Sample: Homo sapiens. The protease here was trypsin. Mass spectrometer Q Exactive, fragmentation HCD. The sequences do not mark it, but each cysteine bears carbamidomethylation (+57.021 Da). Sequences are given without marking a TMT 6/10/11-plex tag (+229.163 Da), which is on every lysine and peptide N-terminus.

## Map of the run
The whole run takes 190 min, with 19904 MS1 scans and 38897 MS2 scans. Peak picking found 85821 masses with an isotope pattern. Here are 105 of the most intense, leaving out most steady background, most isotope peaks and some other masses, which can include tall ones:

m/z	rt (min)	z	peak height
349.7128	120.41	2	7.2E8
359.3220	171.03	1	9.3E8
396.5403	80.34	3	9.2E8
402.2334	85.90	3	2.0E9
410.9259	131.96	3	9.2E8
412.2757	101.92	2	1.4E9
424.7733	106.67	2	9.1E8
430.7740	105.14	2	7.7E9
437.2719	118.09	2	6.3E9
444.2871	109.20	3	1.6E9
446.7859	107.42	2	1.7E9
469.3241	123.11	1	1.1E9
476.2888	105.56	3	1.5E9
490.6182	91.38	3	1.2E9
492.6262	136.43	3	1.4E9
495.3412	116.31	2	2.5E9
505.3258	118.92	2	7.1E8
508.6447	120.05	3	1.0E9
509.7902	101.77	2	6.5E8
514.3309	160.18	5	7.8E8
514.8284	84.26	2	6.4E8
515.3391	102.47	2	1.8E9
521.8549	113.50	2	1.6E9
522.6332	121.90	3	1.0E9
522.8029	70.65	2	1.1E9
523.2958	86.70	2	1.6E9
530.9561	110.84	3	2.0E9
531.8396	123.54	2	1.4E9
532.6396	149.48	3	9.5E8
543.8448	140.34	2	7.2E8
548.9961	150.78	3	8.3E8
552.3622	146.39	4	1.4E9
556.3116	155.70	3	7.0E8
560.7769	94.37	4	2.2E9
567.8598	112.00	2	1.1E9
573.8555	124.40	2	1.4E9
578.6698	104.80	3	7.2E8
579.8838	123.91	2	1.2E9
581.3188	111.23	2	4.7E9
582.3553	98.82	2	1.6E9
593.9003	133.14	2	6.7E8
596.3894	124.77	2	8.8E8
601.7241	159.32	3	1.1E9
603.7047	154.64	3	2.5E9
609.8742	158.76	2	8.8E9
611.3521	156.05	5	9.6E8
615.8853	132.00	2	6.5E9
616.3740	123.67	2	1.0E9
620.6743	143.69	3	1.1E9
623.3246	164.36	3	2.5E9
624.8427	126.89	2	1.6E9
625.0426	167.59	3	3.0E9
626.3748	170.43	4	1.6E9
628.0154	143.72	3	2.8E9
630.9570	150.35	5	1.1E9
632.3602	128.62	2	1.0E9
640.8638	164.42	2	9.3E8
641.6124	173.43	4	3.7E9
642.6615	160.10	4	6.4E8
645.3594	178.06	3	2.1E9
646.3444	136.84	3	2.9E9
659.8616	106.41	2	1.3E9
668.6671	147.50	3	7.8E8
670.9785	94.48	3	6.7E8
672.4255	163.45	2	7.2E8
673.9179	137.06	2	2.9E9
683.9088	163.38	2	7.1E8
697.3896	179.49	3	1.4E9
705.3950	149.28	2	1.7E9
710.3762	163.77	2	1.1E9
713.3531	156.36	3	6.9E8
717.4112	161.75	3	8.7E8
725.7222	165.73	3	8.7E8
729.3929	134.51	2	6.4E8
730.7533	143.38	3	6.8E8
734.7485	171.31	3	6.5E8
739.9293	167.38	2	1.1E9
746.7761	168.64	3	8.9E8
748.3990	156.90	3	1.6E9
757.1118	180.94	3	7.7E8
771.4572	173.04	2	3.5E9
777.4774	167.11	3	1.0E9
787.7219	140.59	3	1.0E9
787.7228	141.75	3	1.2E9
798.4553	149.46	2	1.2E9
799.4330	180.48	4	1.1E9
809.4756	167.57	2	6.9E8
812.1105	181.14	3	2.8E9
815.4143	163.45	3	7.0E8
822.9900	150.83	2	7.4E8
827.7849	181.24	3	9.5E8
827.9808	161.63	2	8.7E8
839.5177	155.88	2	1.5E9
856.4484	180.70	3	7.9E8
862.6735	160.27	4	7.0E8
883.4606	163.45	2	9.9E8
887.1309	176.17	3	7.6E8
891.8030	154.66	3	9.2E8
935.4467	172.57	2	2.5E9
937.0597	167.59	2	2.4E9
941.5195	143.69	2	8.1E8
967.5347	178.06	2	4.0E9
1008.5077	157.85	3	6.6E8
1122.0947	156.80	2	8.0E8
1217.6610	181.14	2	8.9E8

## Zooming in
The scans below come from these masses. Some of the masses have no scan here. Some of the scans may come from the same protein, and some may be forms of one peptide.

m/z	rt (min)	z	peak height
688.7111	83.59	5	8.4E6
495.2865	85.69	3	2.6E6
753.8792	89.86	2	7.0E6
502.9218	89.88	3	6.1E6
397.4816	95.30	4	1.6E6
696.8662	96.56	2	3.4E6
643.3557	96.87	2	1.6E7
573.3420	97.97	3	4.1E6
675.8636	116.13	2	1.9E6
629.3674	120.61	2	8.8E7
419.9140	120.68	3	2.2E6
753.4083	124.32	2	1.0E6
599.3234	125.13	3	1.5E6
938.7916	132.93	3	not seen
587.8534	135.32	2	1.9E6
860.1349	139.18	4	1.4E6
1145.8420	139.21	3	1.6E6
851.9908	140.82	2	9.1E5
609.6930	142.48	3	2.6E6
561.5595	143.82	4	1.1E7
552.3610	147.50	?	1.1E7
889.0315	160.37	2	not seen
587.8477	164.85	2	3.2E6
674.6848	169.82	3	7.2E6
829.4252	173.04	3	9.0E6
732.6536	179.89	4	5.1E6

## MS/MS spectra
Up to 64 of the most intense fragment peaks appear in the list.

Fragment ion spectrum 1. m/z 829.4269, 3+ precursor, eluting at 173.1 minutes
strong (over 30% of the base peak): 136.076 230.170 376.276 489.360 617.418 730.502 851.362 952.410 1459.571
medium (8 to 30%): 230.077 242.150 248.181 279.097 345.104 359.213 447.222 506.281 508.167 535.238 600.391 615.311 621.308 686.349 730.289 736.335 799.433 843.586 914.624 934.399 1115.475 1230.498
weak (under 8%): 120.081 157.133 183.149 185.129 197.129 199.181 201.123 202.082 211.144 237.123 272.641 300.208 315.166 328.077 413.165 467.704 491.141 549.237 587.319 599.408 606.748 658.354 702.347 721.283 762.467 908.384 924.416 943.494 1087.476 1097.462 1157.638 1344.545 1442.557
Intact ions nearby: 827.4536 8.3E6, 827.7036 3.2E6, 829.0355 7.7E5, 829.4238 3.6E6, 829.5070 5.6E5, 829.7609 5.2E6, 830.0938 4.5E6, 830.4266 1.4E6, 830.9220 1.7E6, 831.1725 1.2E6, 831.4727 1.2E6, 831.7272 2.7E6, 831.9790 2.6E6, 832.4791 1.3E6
Labelled peaks:
- y1, 376.276
- y2, 489.360
- y3, 617.418
- y4, 730.502
- y5, 843.586
- y6, 914.624
- b1, 359.213
- b2, 506.281
- b3, 621.308
- b4, 736.335
- b5, 851.362
- b6, 952.410
- b7, 1115.475
- b8, 1230.498
- b9, 1344.545
- b10, 1459.571
- y3-18, 599.408
- y3-17, 600.391
- b6-18, 934.399
- b7-18, 1097.462
- a6, 924.416
- a7, 1087.476
- IA-28 internal, 157.133
- IA internal, 185.129
- DN-28 internal, 202.082
- DN internal, 230.077
- LQ internal, 242.150
- YD internal, 279.097
- DND internal, 345.104
- YDND internal, 508.167
- imm F, 120.081
- imm Y, 136.076
- tag ion, 230.170
Likeliest peptide: EFDDDTYDNDIALLQLK
ID confidence: confident
Protein: Tissue-type plasminogen activator (PLAT, P00750)

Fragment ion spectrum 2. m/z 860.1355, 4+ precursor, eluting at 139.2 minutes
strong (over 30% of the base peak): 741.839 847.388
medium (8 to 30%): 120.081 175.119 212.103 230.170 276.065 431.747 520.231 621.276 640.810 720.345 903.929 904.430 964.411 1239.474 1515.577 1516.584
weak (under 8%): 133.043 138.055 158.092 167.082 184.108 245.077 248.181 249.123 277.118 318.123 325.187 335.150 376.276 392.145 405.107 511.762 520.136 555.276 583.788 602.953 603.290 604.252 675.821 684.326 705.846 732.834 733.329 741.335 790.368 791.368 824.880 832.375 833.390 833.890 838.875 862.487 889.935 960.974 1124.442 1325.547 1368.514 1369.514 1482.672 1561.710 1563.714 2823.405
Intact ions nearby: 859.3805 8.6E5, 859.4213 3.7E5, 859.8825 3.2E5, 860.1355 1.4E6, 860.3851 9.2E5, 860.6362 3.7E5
Labelled peaks:
- y1, 175.119
- y2, 335.150
- y4, 520.231
- y5, 621.276
- y6, 720.345
- y8, 964.411
- y9, 1124.442
- y10, 1239.474
- y11, 1368.514
- y12, 1515.577
- b3, 862.487
- b3(2+), 431.747
- b4(2+), 511.762
- b5(2+), 555.276
- b6(2+), 583.788
- b7(2+), 640.810
- b8(2+), 684.326
- b9, 1482.672
- b9(2+), 741.839
- b10(2+), 790.368
- b11(2+), 847.388
- b12(2+), 903.929
- y1-17, 158.092
- y2-17, 318.123
- y5-17, 604.252
- b9-18(2+), 732.834
- b9-17(2+), 733.329
- b10-18, 1561.710
- b11-17(2+), 838.875
- PN-28 internal, 184.108
- PN internal, 212.103
- ED internal, 245.077
- FE-28 internal, 249.123
- CD internal, 276.065
- FE internal, 277.118
- PNL internal, 325.187
- FED internal, 392.145
- EDC internal, 405.107
- EDCD internal, 520.136
- imm F, 120.081
- imm C(cam), 133.043
- tag ion, 230.170
- b12(2+) 13C, 904.430
- y11 13C, 1369.514
- y12 13C, 1516.584
Likeliest peptide: KCDCSGNSDPNLIFEDCDEVTGQCR with an M+3 precursor
ID confidence: confident
Protein: Laminin subunit alpha-4 (LAMA4, Q16363)

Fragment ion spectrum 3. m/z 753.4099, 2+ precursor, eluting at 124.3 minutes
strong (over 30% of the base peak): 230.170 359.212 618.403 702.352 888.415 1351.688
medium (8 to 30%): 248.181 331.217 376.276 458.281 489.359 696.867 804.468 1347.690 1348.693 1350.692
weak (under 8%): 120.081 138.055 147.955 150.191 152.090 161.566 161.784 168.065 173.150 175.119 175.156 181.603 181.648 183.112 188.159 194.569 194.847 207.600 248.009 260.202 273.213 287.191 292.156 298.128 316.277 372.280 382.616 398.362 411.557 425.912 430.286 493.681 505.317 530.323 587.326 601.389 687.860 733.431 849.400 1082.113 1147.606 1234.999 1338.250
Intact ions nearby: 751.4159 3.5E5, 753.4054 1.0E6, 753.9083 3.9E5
Labelled peaks:
- y2, 489.359
- y3, 618.403
- y4, 733.431
- y5, 804.468
- y8, 1147.606
- b1, 359.212
- b2, 458.281
- b3, 587.326
- b4, 702.352
- b6, 888.415
- b8(2+), 687.860
- a1, 331.217
- a2, 430.286
- tag ion, 230.170
Likeliest peptide: EVEDADEKL
ID confidence: confident
Protein: 17S U2 SnRNP complex component HTATSF1 (HTATSF1, O43719)

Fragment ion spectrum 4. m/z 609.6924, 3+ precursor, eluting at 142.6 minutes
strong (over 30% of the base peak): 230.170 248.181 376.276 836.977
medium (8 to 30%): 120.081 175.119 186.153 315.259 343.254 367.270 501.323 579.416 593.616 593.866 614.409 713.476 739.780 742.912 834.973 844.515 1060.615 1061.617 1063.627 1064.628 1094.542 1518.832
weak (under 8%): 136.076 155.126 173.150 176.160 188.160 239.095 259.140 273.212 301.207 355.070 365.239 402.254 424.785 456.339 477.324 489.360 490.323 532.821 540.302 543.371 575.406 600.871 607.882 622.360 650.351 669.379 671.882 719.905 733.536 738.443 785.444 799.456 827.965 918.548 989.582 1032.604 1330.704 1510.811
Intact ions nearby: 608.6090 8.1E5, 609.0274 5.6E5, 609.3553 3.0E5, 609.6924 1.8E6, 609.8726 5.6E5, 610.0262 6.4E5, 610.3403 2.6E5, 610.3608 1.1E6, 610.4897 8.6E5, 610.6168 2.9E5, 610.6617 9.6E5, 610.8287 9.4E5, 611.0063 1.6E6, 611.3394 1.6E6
Labelled peaks:
- y1, 376.276
- y2, 733.536
- y2(2+), 367.270
- y3(2+), 424.785
- y5, 1064.628
- y5(2+), 532.821
- y7(2+), 669.379
- y8(2+), 742.912
- b1, 343.254
- b2, 490.323
- b3, 650.351
- b7, 1094.542
- a1, 315.259
- a3, 622.360
- imm F, 120.081
- tag ion, 230.170
Likeliest peptide: LFCLSEDKK
ID confidence: confident
Protein: Cofilin-1 (CFL1, P23528)

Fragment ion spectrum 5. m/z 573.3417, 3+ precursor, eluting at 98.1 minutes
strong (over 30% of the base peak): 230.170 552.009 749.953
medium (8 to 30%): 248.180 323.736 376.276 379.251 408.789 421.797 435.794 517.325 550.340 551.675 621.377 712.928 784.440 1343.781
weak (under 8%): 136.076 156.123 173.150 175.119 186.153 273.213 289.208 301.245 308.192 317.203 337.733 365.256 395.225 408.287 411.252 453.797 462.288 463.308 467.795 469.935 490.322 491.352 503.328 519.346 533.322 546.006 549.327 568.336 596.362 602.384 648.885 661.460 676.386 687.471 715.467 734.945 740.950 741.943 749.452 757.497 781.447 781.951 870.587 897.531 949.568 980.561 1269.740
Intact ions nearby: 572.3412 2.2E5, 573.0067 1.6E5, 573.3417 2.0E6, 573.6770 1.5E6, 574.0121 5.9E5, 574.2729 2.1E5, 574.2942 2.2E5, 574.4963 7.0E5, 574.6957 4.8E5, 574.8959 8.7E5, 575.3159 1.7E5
Labelled peaks:
- y1, 376.276
- y2, 463.308
- y3, 550.340
- y4, 621.377
- y5, 784.440
- y6, 897.531
- b1, 317.203
- b2(2+), 337.733
- b3(2+), 411.252
- b4(2+), 467.795
- b5(2+), 549.327
- y7-64, 980.561
- b3-64, 757.497
- b4-64, 870.587
- a1, 289.208
- precursor-64(3+), 552.009
- imm Y, 136.076
- tag ion, 230.170
Likeliest peptide: SKM[Oxidation]IYASSK
ID confidence: confident
Protein: Cofilin-1 (CFL1, P23528) (or a close relative)

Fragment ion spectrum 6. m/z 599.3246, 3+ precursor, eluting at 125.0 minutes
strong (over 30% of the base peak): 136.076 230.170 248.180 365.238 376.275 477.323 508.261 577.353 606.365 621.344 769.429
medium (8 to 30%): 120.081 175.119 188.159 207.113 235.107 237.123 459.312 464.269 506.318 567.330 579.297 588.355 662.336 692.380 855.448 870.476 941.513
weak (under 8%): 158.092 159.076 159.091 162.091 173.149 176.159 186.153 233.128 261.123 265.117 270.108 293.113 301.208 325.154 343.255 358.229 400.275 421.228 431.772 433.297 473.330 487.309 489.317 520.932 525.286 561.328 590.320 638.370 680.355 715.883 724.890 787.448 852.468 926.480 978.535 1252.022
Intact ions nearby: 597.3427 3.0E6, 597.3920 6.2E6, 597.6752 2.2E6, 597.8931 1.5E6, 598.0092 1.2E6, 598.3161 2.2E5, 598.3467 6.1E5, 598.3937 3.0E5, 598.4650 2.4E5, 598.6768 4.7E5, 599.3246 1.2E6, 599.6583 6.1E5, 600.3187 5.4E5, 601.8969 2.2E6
Labelled peaks:
- y1, 376.275
- y2, 477.323
- y3, 606.365
- y4, 769.429
- y5, 870.476
- y6, 941.513
- b2, 464.269
- b3, 577.353
- b5, 855.448
- b6, 926.480
- y2-18, 459.312
- y3-18, 588.355
- y5-18, 852.468
- a1, 365.238
- TY-28 internal, 237.123
- TY internal, 265.117
- YE internal, 293.113
- imm Y, 136.076
- tag ion, 230.170
Likeliest peptide: YALYDATYETK
ID confidence: fairly confident
Protein: Cofilin-1 (CFL1, P23528) (or a close relative)

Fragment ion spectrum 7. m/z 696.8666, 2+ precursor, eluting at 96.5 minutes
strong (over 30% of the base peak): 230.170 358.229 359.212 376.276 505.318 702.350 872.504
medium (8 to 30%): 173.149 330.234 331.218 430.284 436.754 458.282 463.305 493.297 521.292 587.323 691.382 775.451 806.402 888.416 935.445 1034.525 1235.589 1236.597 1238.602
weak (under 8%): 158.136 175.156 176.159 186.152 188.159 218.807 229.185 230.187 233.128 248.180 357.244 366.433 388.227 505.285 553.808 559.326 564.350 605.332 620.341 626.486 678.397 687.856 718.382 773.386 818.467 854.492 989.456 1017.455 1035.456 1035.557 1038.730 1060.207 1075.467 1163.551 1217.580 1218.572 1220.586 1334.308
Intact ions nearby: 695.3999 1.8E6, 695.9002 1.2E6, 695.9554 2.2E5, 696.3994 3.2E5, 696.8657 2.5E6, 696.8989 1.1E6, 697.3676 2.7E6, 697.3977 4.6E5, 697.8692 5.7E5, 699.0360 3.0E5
Compared with scan 3, this peptide measures about 113.09 Da lighter. The peaks in common include that scan's b1, b2, b3, b4 and b6. Moved by the same mass: scan 3's y2 to 376.276 (y1 here), y3 to 505.318 (y2 here), y4 to 620.341 (y3 here), y5 to 691.382 (y4 here), y8 to 1034.525 (y7 here).
Labelled peaks:
- y1, 376.276
- y2, 505.318
- y3, 620.341
- y4, 691.382
- y5, 806.402
- y6, 935.445
- y7, 1034.525
- b1, 359.212
- b2, 458.282
- b3, 587.323
- b4, 702.350
- b5, 773.386
- b6, 888.416
- b7, 1017.455
- a1, 331.218
- a2, 430.284
- a3, 559.326
- a7, 989.456
- precursor-18(2+), 687.856
- tag ion, 230.170
Likeliest peptide: EVEDADEK
ID confidence: confident
Protein: 17S U2 SnRNP complex component HTATSF1 (HTATSF1, O43719)

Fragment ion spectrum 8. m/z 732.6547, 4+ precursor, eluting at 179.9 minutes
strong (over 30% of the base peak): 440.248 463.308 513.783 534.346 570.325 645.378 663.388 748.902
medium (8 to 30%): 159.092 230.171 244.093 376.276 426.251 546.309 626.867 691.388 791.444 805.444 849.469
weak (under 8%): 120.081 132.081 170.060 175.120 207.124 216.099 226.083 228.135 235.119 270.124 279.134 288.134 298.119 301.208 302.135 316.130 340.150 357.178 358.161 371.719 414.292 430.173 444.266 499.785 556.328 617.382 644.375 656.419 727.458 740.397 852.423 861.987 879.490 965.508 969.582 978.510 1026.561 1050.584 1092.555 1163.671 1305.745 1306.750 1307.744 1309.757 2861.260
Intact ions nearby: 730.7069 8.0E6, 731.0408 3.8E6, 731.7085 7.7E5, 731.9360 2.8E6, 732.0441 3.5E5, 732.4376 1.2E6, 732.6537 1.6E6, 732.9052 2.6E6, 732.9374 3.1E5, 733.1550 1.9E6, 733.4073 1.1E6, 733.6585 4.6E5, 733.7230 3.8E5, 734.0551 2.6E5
Labelled peaks:
- y1, 376.276
- y2, 463.308
- y3, 534.346
- y4, 663.388
- y5, 849.469
- y6, 978.510
- y7, 1092.555
- b3, 546.309
- b4, 645.378
- b6, 879.490
- b6(2+), 440.248
- b7, 1026.561
- b7(2+), 513.783
- b8(2+), 570.325
- b9(2+), 626.867
- b10(2+), 691.388
- b11(2+), 748.902
- b12(2+), 805.444
- b13(2+), 861.987
- a4, 617.382
- PH-28 internal, 207.124
- NE-28 internal, 216.099
- NE-18 internal, 226.083
- QV internal, 228.135
- PH internal, 235.119
- NE internal, 244.093
- EW-28 internal, 288.134
- EW-18 internal, 298.119
- EW internal, 316.130
- LED-18 internal, 340.150
- LNE internal, 357.178
- LED internal, 358.161
- NEW internal, 430.173
- imm F, 120.081
- imm W, 159.092
- tag ion, 230.171
Likeliest peptide: STQVPHFLLEDLLLNEWEASK
ID confidence: confident
Protein: ATP-dependent RNA helicase DHX29 (DHX29, Q7Z478)

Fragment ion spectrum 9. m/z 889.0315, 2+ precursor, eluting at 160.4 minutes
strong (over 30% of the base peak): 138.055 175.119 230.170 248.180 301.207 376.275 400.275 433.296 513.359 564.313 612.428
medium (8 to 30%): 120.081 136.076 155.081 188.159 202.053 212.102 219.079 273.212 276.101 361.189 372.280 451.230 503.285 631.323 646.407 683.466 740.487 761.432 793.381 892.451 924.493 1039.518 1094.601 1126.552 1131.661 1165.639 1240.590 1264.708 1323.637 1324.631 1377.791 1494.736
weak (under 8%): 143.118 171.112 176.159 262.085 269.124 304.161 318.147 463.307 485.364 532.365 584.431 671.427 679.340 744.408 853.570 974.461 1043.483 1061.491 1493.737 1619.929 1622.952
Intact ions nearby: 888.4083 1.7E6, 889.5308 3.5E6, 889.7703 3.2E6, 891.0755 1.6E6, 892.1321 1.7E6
Labelled peaks:
- y1, 376.275
- y2, 433.296
- y3, 532.365
- y4, 646.407
- y5, 761.432
- y6, 924.493
- y8, 1094.601
- y9, 1165.639
- y10, 1264.708
- y11, 1377.791
- b1, 301.207
- b2, 400.275
- b3, 513.359
- b4, 612.428
- b5, 683.466
- b6, 740.487
- b7, 853.570
- b9, 1131.661
- y5-17, 744.408
- a1, 273.212
- a2, 372.280
- a3, 485.364
- a4, 584.431
- VA-28 internal, 143.118
- VA internal, 171.112
- imm Y, 136.076
- tag ion, 230.170
Likeliest peptide: AVLVAGLYDNVGK
ID confidence: confident
Protein: ATP-dependent RNA helicase DHX29 (DHX29, Q7Z478)

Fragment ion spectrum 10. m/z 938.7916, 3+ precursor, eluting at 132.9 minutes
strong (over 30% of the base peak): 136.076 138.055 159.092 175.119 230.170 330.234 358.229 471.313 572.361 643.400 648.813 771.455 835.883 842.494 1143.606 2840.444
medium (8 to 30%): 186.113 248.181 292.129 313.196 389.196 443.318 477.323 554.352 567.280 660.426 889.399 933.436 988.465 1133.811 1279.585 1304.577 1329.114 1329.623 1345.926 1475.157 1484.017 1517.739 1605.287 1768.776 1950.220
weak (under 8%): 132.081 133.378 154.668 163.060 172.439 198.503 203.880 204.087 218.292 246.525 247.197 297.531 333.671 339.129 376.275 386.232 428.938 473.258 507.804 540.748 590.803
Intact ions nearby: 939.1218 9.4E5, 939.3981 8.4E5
Labelled peaks:
- y1, 175.119
- y6(2+), 389.196
- y9(2+), 567.280
- y10(2+), 648.813
- y14(2+), 835.883
- b1, 358.229
- b2, 471.313
- b3, 572.361
- b4, 643.400
- b5, 771.455
- b6, 842.494
- b8, 1143.606
- b12, 1517.739
- y7-17, 889.399
- y8-17, 988.465
- y10-17, 1279.585
- y15-17, 1768.776
- b3-18, 554.352
- a1, 330.234
- a2, 443.318
- YQ internal, 292.129
- imm Y, 136.076
- imm W, 159.092
- tag ion, 230.170
Likeliest peptide: QITAQAWDGTTDYQVEETSRER with an M+1 precursor
ID confidence: confident
Protein: 17S U2 SnRNP complex component HTATSF1 (HTATSF1, O43719)

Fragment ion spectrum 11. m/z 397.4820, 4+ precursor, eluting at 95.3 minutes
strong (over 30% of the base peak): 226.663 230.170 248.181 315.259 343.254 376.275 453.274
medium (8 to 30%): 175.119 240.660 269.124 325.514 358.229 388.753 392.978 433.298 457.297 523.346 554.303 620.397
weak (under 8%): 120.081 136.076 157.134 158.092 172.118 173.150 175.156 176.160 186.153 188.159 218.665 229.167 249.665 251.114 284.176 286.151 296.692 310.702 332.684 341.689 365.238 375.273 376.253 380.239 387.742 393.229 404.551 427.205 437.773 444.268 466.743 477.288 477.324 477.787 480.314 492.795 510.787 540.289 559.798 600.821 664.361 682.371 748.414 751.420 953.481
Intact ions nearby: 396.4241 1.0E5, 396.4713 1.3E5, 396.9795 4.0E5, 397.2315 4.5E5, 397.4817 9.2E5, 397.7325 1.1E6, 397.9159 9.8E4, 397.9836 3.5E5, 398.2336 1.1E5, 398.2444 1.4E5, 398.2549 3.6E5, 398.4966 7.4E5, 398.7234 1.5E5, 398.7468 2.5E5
Labelled peaks:
- y1, 376.275
- y2, 523.346
- y3, 620.397
- y3(2+), 310.702
- y4(2+), 388.753
- y5(2+), 453.274
- y6(2+), 510.787
- y7(2+), 554.303
- b1, 343.254
- b2, 480.314
- b2(2+), 240.660
- b3(2+), 284.176
- b4, 682.371
- b4(2+), 341.689
- b8(3+), 404.551
- y4-17(2+), 380.239
- y5-18(2+), 444.268
- b4-18, 664.361
- b4-18(2+), 332.684
- a1, 315.259
- precursor-18(4+), 392.978
- precursor-17(4+), 393.229
- ER internal, 286.151
- imm F, 120.081
- tag ion, 230.170
Likeliest peptide: IHSDERPFK
ID confidence: confident
Protein: Zinc finger protein 64 (ZFP64, Q9NTW7)

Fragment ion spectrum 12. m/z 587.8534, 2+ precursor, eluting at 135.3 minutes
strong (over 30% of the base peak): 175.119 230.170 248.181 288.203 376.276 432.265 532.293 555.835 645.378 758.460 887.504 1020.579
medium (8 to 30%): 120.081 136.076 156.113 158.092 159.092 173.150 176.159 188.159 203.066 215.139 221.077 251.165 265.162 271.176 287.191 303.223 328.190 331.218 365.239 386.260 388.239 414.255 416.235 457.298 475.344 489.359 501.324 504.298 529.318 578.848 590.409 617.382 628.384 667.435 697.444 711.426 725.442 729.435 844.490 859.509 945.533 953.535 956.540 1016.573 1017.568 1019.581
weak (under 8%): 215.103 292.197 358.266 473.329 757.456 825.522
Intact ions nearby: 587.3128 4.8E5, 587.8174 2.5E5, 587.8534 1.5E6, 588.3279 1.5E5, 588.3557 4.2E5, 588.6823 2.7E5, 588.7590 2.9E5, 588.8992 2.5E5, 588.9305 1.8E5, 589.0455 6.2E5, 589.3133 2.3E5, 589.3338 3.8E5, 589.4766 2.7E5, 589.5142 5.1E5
Labelled peaks:
- y1, 175.119
- y2, 288.203
- y6, 757.456
- y7, 844.490
- b1, 331.218
- b3, 532.293
- b4, 645.378
- b5, 758.460
- b6, 887.504
- y1-17, 158.092
- y2-17, 271.176
- a1, 303.223
- a3, 504.298
- a4, 617.382
- a6, 859.509
- precursor-18(2+), 578.848
- tag ion, 230.170
Likeliest peptide: TSNLLEIR
ID confidence: confident
Protein: Immunoglobulin superfamily member 3 (IGSF3, O75054)

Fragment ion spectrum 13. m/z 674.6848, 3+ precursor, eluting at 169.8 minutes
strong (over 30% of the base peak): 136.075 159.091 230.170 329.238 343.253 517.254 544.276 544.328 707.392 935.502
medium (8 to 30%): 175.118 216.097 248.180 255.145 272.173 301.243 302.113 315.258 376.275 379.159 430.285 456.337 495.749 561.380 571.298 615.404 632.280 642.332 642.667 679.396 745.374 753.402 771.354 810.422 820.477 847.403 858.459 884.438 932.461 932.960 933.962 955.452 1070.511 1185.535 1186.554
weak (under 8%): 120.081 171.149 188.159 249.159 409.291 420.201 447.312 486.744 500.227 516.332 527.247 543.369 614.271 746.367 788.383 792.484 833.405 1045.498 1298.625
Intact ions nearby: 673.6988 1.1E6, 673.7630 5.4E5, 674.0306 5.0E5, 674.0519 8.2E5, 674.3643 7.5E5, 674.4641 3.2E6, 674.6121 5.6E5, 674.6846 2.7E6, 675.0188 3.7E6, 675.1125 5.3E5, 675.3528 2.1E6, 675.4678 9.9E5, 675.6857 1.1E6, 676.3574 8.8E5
Labelled peaks:
- y2, 272.173
- y4, 517.254
- y5, 632.280
- y6, 788.383
- y8(2+), 544.276
- y13(2+), 847.403
- b1, 329.238
- b2, 430.285
- b3, 544.328
- b4, 707.392
- b5, 820.477
- b6, 935.502
- b10(2+), 753.402
- b11(2+), 810.422
- y2-17, 255.145
- y4-17, 500.227
- y5-18, 614.271
- y6-17, 771.354
- y7-17, 884.438
- y8-17, 1070.511
- y9-17, 1185.535
- y10-17, 1298.625
- a1, 301.243
- a3, 516.332
- a4, 679.396
- a5, 792.484
- TN internal, 216.097
- DW internal, 302.113
- TNY internal, 379.159
- DWIR internal, 571.298
- imm Y, 136.075
- imm W, 159.091
- tag ion, 230.170
Likeliest peptide: VTNYLDWIRDNMRP
ID confidence: confident
Protein: Tissue-type plasminogen activator (PLAT, P00750)

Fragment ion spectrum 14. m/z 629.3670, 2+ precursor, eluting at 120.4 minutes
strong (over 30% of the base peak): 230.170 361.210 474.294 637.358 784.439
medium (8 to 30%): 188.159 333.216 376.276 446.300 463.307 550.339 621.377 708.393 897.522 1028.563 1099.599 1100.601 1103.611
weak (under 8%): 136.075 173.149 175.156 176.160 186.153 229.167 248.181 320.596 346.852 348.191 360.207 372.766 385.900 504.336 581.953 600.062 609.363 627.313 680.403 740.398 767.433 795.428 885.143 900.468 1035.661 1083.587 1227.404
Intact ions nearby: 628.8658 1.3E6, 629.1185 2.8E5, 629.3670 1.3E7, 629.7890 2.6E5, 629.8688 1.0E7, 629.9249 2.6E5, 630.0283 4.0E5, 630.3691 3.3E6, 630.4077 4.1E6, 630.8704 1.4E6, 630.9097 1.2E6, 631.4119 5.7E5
Relative to scan 5, the neutral mass is about 460.28 Da lighter. Shared peaks include scan 5's y1, y2, y3, y4, y5 and y6.
Labelled peaks:
- y1, 376.276
- y2, 463.307
- y3, 550.339
- y4, 621.377
- y5, 784.439
- y6, 897.522
- b1, 361.210
- b2, 474.294
- b3, 637.358
- b4, 708.393
- b5, 795.428
- a1, 333.216
- a2, 446.300
- a3, 609.363
- a4, 680.403
- a5, 767.433
- IYA internal, 348.191
- imm Y, 136.075
- tag ion, 230.170
Likeliest peptide: MIYASSK
ID confidence: confident
Protein: Cofilin-1 (CFL1, P23528) (or a close relative)

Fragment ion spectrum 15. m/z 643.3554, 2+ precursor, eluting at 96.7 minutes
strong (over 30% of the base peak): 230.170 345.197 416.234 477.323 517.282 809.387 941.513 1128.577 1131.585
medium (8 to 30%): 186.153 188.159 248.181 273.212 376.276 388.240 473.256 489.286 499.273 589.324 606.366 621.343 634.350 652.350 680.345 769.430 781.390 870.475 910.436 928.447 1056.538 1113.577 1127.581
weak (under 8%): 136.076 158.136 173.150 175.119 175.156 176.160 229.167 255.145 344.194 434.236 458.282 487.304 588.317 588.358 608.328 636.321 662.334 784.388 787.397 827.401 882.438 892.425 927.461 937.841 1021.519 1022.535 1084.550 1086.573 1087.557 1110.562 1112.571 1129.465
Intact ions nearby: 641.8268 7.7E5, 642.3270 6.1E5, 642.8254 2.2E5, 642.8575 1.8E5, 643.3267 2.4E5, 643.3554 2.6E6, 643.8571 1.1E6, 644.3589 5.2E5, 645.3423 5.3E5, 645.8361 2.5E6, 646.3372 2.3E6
Compared with scan 6, this peptide measures about 510.26 Da lighter. Shared peaks include scan 6's y1, y2, y3, y4, y5 and y6. Shifted by that mass: that scan's b5 to 345.197 (b1 here), b6 to 416.234 (b2 here).
Labelled peaks:
- y1, 376.276
- y2, 477.323
- y3, 606.366
- y4, 769.430
- y5, 870.475
- y6, 941.513
- b1, 345.197
- b2, 416.234
- b3, 517.282
- b4, 680.345
- b5, 809.387
- b6, 910.436
- y3-18, 588.358
- b3-18, 499.273
- b4-18, 662.334
- b6-18, 892.425
- a2, 388.240
- a3, 489.286
- a4, 652.350
- a5, 781.390
- a6, 882.438
- precursor-18(2+), 634.350
- imm Y, 136.076
- tag ion, 230.170
Likeliest peptide: DATYETK
ID confidence: confident
Protein: Cofilin-1 (CFL1, P23528) (or a close relative)

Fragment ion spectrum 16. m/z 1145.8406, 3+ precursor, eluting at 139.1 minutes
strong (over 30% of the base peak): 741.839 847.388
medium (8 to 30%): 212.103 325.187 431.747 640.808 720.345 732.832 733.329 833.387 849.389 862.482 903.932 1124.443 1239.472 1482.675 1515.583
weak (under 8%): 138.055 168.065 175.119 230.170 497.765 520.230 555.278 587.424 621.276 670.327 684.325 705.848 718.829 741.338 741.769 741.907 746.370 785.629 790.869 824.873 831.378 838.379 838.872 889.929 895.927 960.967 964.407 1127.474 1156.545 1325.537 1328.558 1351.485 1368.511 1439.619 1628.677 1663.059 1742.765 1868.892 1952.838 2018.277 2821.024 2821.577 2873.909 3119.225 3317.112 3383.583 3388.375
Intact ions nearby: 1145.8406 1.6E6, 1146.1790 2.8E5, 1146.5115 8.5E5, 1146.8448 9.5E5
Labelled peaks:
- y1, 175.119
- y4, 520.230
- y5, 621.276
- y6, 720.345
- y7, 849.389
- y8, 964.407
- y9, 1124.443
- y10, 1239.472
- y11, 1368.511
- y12, 1515.583
- y13, 1628.677
- y16, 1952.838
- b1, 587.424
- b3, 862.482
- b3(2+), 431.747
- b5(2+), 555.278
- b7(2+), 640.808
- b8(2+), 684.325
- b9, 1482.675
- b9(2+), 741.839
- b11(2+), 847.388
- b12(2+), 903.932
- y7-18, 831.378
- y11-17, 1351.485
- b9-18(2+), 732.832
- b9-17(2+), 733.329
- b11-18(2+), 838.379
- b11-17(2+), 838.872
- PN internal, 212.103
- PNL internal, 325.187
- tag ion, 230.170
Likeliest peptide: KCDCSGNSDPNLIFEDCDEVTGQCR with an M+1 precursor
ID confidence: confident
Protein: Laminin subunit alpha-4 (LAMA4, Q16363)

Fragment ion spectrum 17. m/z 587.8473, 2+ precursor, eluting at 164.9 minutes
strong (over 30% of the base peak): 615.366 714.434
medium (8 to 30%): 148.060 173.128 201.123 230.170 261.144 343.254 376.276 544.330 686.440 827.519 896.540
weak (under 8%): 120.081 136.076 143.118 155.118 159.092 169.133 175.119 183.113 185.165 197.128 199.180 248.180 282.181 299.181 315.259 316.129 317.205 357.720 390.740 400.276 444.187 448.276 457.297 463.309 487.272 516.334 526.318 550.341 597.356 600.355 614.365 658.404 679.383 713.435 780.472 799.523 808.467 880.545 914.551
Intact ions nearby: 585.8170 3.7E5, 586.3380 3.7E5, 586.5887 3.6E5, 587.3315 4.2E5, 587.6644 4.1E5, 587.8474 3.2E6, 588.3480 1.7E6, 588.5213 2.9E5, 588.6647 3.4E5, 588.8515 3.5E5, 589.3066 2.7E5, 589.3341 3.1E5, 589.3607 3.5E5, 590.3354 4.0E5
Labelled peaks:
- y1, 148.060
- y2, 261.144
- b1, 343.254
- b2, 400.276
- b3, 457.297
- b4, 544.330
- b5, 615.366
- b6, 714.434
- b7, 827.519
- b8, 914.551
- b4-18, 526.318
- b5-18, 597.356
- b8-18, 896.540
- a1, 315.259
- a4, 516.334
- a6, 686.440
- a7, 799.523
- IS-28 internal, 173.128
- IS-18 internal, 183.113
- IS internal, 201.123
- tag ion, 230.170
Likeliest peptide: LGGSAVISLE
ID confidence: confident
Protein: Cofilin-1 (CFL1, P23528)

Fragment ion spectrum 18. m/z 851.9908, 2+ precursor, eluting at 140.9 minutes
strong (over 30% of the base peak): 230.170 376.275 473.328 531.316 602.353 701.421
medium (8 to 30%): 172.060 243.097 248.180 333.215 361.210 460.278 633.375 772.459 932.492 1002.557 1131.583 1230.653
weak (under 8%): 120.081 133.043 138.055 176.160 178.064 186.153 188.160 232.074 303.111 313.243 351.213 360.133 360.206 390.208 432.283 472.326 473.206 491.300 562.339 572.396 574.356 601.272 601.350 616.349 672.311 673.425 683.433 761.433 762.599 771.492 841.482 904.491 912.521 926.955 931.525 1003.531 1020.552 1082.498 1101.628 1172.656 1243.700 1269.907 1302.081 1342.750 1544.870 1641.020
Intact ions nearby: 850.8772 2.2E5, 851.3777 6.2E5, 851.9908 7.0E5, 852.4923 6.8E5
Labelled peaks:
- y1, 376.275
- y2, 473.328
- y3, 572.396
- y5, 771.492
- y6, 931.525
- y7, 1002.557
- y8, 1101.628
- y9, 1172.656
- y10, 1243.700
- b1, 361.210
- b2, 460.278
- b3, 531.316
- b4, 602.353
- b5, 701.421
- b6, 772.459
- b7, 932.492
- b8, 1003.531
- b9, 1131.583
- b10, 1230.653
- y4-17, 683.433
- a1, 333.215
- a2, 432.283
- a4, 574.356
- a5, 673.425
- a7, 904.491
- AC internal, 232.074
- ACA internal, 303.111
- CAQ internal, 360.133
- imm C(cam), 133.043
- tag ion, 230.170
Likeliest peptide: MVAAVACAQVPK
ID confidence: confident
Protein: Methylcrotonoyl-CoA carboxylase beta chain, mitochondrial (MCCC2, Q9HCC0)

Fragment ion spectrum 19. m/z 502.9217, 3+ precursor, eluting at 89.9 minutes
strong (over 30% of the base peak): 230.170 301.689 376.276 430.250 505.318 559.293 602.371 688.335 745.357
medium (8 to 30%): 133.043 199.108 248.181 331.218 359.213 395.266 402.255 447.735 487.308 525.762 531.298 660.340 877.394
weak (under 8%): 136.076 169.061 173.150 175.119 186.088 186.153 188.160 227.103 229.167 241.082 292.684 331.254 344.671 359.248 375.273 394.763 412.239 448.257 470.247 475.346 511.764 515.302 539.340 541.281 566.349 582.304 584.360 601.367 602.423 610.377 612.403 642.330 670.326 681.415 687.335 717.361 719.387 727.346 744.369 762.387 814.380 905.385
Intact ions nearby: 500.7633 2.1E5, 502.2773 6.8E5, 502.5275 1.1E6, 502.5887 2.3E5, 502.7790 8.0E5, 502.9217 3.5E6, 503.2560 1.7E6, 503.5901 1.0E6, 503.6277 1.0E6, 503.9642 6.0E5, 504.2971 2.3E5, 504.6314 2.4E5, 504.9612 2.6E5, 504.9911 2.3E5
Labelled peaks:
- y1, 376.276
- y2, 505.318
- y3, 602.371
- y3(2+), 301.689
- b1, 359.213
- b2, 430.250
- b3, 559.293
- b4, 688.335
- b5, 745.357
- b6, 905.385
- y1-17, 359.248
- y2-18, 487.308
- y3-18, 584.360
- y3-18(2+), 292.684
- b2-18, 412.239
- b3-18, 541.281
- b4-18, 670.326
- b5-18, 727.346
- a1, 331.218
- a2, 402.255
- a3, 531.298
- a4, 660.340
- a5, 717.361
- a6, 877.394
- PE-28 internal, 199.108
- PE internal, 227.103
- imm C(cam), 133.043
- tag ion, 230.170
Likeliest peptide: EAEEGCPEK
ID confidence: confident
Protein: 17S U2 SnRNP complex component HTATSF1 (HTATSF1, O43719)

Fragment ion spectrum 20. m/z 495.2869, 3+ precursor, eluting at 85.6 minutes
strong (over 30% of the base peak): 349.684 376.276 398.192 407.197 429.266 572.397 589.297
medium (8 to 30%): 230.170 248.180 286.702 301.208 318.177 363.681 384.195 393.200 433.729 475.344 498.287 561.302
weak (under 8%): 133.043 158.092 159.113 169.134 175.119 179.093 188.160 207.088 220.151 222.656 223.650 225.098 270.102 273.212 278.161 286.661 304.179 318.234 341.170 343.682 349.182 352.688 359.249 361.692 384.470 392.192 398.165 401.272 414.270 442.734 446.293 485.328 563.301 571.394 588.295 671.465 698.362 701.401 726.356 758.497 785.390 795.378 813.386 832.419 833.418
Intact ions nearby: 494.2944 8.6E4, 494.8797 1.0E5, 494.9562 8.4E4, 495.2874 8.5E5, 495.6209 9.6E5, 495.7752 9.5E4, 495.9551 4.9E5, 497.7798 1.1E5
Labelled peaks:
- y1, 376.276
- y2, 475.344
- y3, 572.397
- y3(2+), 286.702
- y4, 671.465
- y5, 758.497
- b1, 301.208
- b2, 429.266
- b3, 589.297
- b4, 726.356
- b4(2+), 363.681
- b5, 813.386
- b5(2+), 407.197
- y1-17, 359.249
- b5-18, 795.378
- b5-18(2+), 398.192
- a1, 273.212
- a2, 401.272
- a3, 561.302
- a4, 698.362
- a5, 785.390
- HS-18 internal, 207.088
- HS internal, 225.098
- imm C(cam), 133.043
- tag ion, 230.170
Likeliest peptide: AQCHSVPVK
ID confidence: confident
Protein: Tissue-type plasminogen activator (PLAT, P00750)

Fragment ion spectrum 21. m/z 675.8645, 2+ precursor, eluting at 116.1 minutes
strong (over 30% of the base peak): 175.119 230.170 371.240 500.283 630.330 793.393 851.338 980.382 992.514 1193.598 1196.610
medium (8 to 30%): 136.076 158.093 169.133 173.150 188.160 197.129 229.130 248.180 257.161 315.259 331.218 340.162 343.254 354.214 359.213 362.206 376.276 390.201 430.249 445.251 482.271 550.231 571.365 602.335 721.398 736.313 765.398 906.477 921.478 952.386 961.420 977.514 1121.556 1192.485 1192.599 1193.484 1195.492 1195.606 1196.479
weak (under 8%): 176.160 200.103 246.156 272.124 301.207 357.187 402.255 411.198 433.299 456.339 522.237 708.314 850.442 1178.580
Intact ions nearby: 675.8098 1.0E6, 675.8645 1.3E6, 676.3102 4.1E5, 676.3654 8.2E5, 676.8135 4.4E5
Labelled peaks:
- y1, 175.119
- y2, 246.156
- y4, 445.251
- y6, 721.398
- y7, 850.442
- y8, 921.478
- y9, 992.514
- b1, 359.213
- b2, 430.249
- b4, 630.330
- b5, 793.393
- b6, 906.477
- b7, 977.514
- y1-17, 158.093
- y2-17, 229.130
- y3-17, 357.187
- a1, 331.218
- a2, 402.255
- a4, 602.335
- a5, 765.398
- AAE internal, 272.124
- imm Y, 136.076
- tag ion, 230.170
Likeliest peptide: EAAEYIAQAR
ID confidence: confident
Protein: Peroxisomal biogenesis factor 3 (PEX3, P56589)
Likely interfering peptide: CCWDEPVR (2+, m/z 675.81): y3 371.240, y4 500.283, b2 550.231, b3 736.313, b4 851.338, y7 961.420, b5 980.382

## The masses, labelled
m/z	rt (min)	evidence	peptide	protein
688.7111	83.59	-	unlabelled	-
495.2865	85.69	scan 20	AQCHSVPVK	PLAT
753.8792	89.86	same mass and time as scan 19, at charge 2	EAEEGCPEK	HTATSF1
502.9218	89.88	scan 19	EAEEGCPEK	HTATSF1
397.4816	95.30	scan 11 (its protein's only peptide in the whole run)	IHSDERPFK	ZFP64 (rests on one peptide)
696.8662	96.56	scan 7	EVEDADEK	HTATSF1
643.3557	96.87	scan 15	DATYETK	CFL1 (or a close relative)
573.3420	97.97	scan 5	SKM[Oxidation]IYASSK	CFL1 (or a close relative)
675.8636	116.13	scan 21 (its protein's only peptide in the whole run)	EAAEYIAQAR	PEX3 (rests on one peptide)
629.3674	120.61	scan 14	MIYASSK	CFL1 (or a close relative)
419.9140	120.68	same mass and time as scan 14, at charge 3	MIYASSK	CFL1 (or a close relative)
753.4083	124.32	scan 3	EVEDADEKL	HTATSF1
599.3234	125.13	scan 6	YALYDATYETK	CFL1 (or a close relative)
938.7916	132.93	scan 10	QITAQAWDGTTDYQVEETSRER with an M+1 precursor	HTATSF1
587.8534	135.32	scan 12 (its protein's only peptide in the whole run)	TSNLLEIR	IGSF3 (rests on one peptide)
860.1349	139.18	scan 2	KCDCSGNSDPNLIFEDCDEVTGQCR with an M+3 precursor	LAMA4
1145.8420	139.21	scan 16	KCDCSGNSDPNLIFEDCDEVTGQCR with an M+1 precursor	LAMA4
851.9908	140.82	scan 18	MVAAVACAQVPK	MCCC2
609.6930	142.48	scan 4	LFCLSEDKK	CFL1
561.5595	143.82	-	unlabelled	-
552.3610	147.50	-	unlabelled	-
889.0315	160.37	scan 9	AVLVAGLYDNVGK	DHX29
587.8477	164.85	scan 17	LGGSAVISLE	CFL1
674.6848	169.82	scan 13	VTNYLDWIRDNMRP	PLAT
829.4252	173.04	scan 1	EFDDDTYDNDIALLQLK	PLAT
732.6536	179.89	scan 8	STQVPHFLLEDLLLNEWEASK	DHX29

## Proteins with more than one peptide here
- Scans 1, 13 and 20: 3 peptides of Tissue-type plasminogen activator (PLAT, P00750). These scans cover residues 76-84, 397-413 and 549-562 of its 562 residues.
- Scans 3, 7, 10 and 19: 4 peptides of 17S U2 SnRNP complex component HTATSF1 (HTATSF1, O43719). These scans cover residues 341-362, 457-465 and 688-696 of its 755 residues.
- Scans 4, 5, 6, 14, 15 and 17: 6 peptides of Cofilin-1 (CFL1, P23528). These scans cover residues 37-45, 82-92, 113-121 and 153-162 of its 166 residues. 4 of the peptides could also come from a close relative.
- Scans 8 and 9: 2 peptides of ATP-dependent RNA helicase DHX29 (DHX29, Q7Z478). These scans cover residues 602-622 and 1218-1230 of its 1369 residues.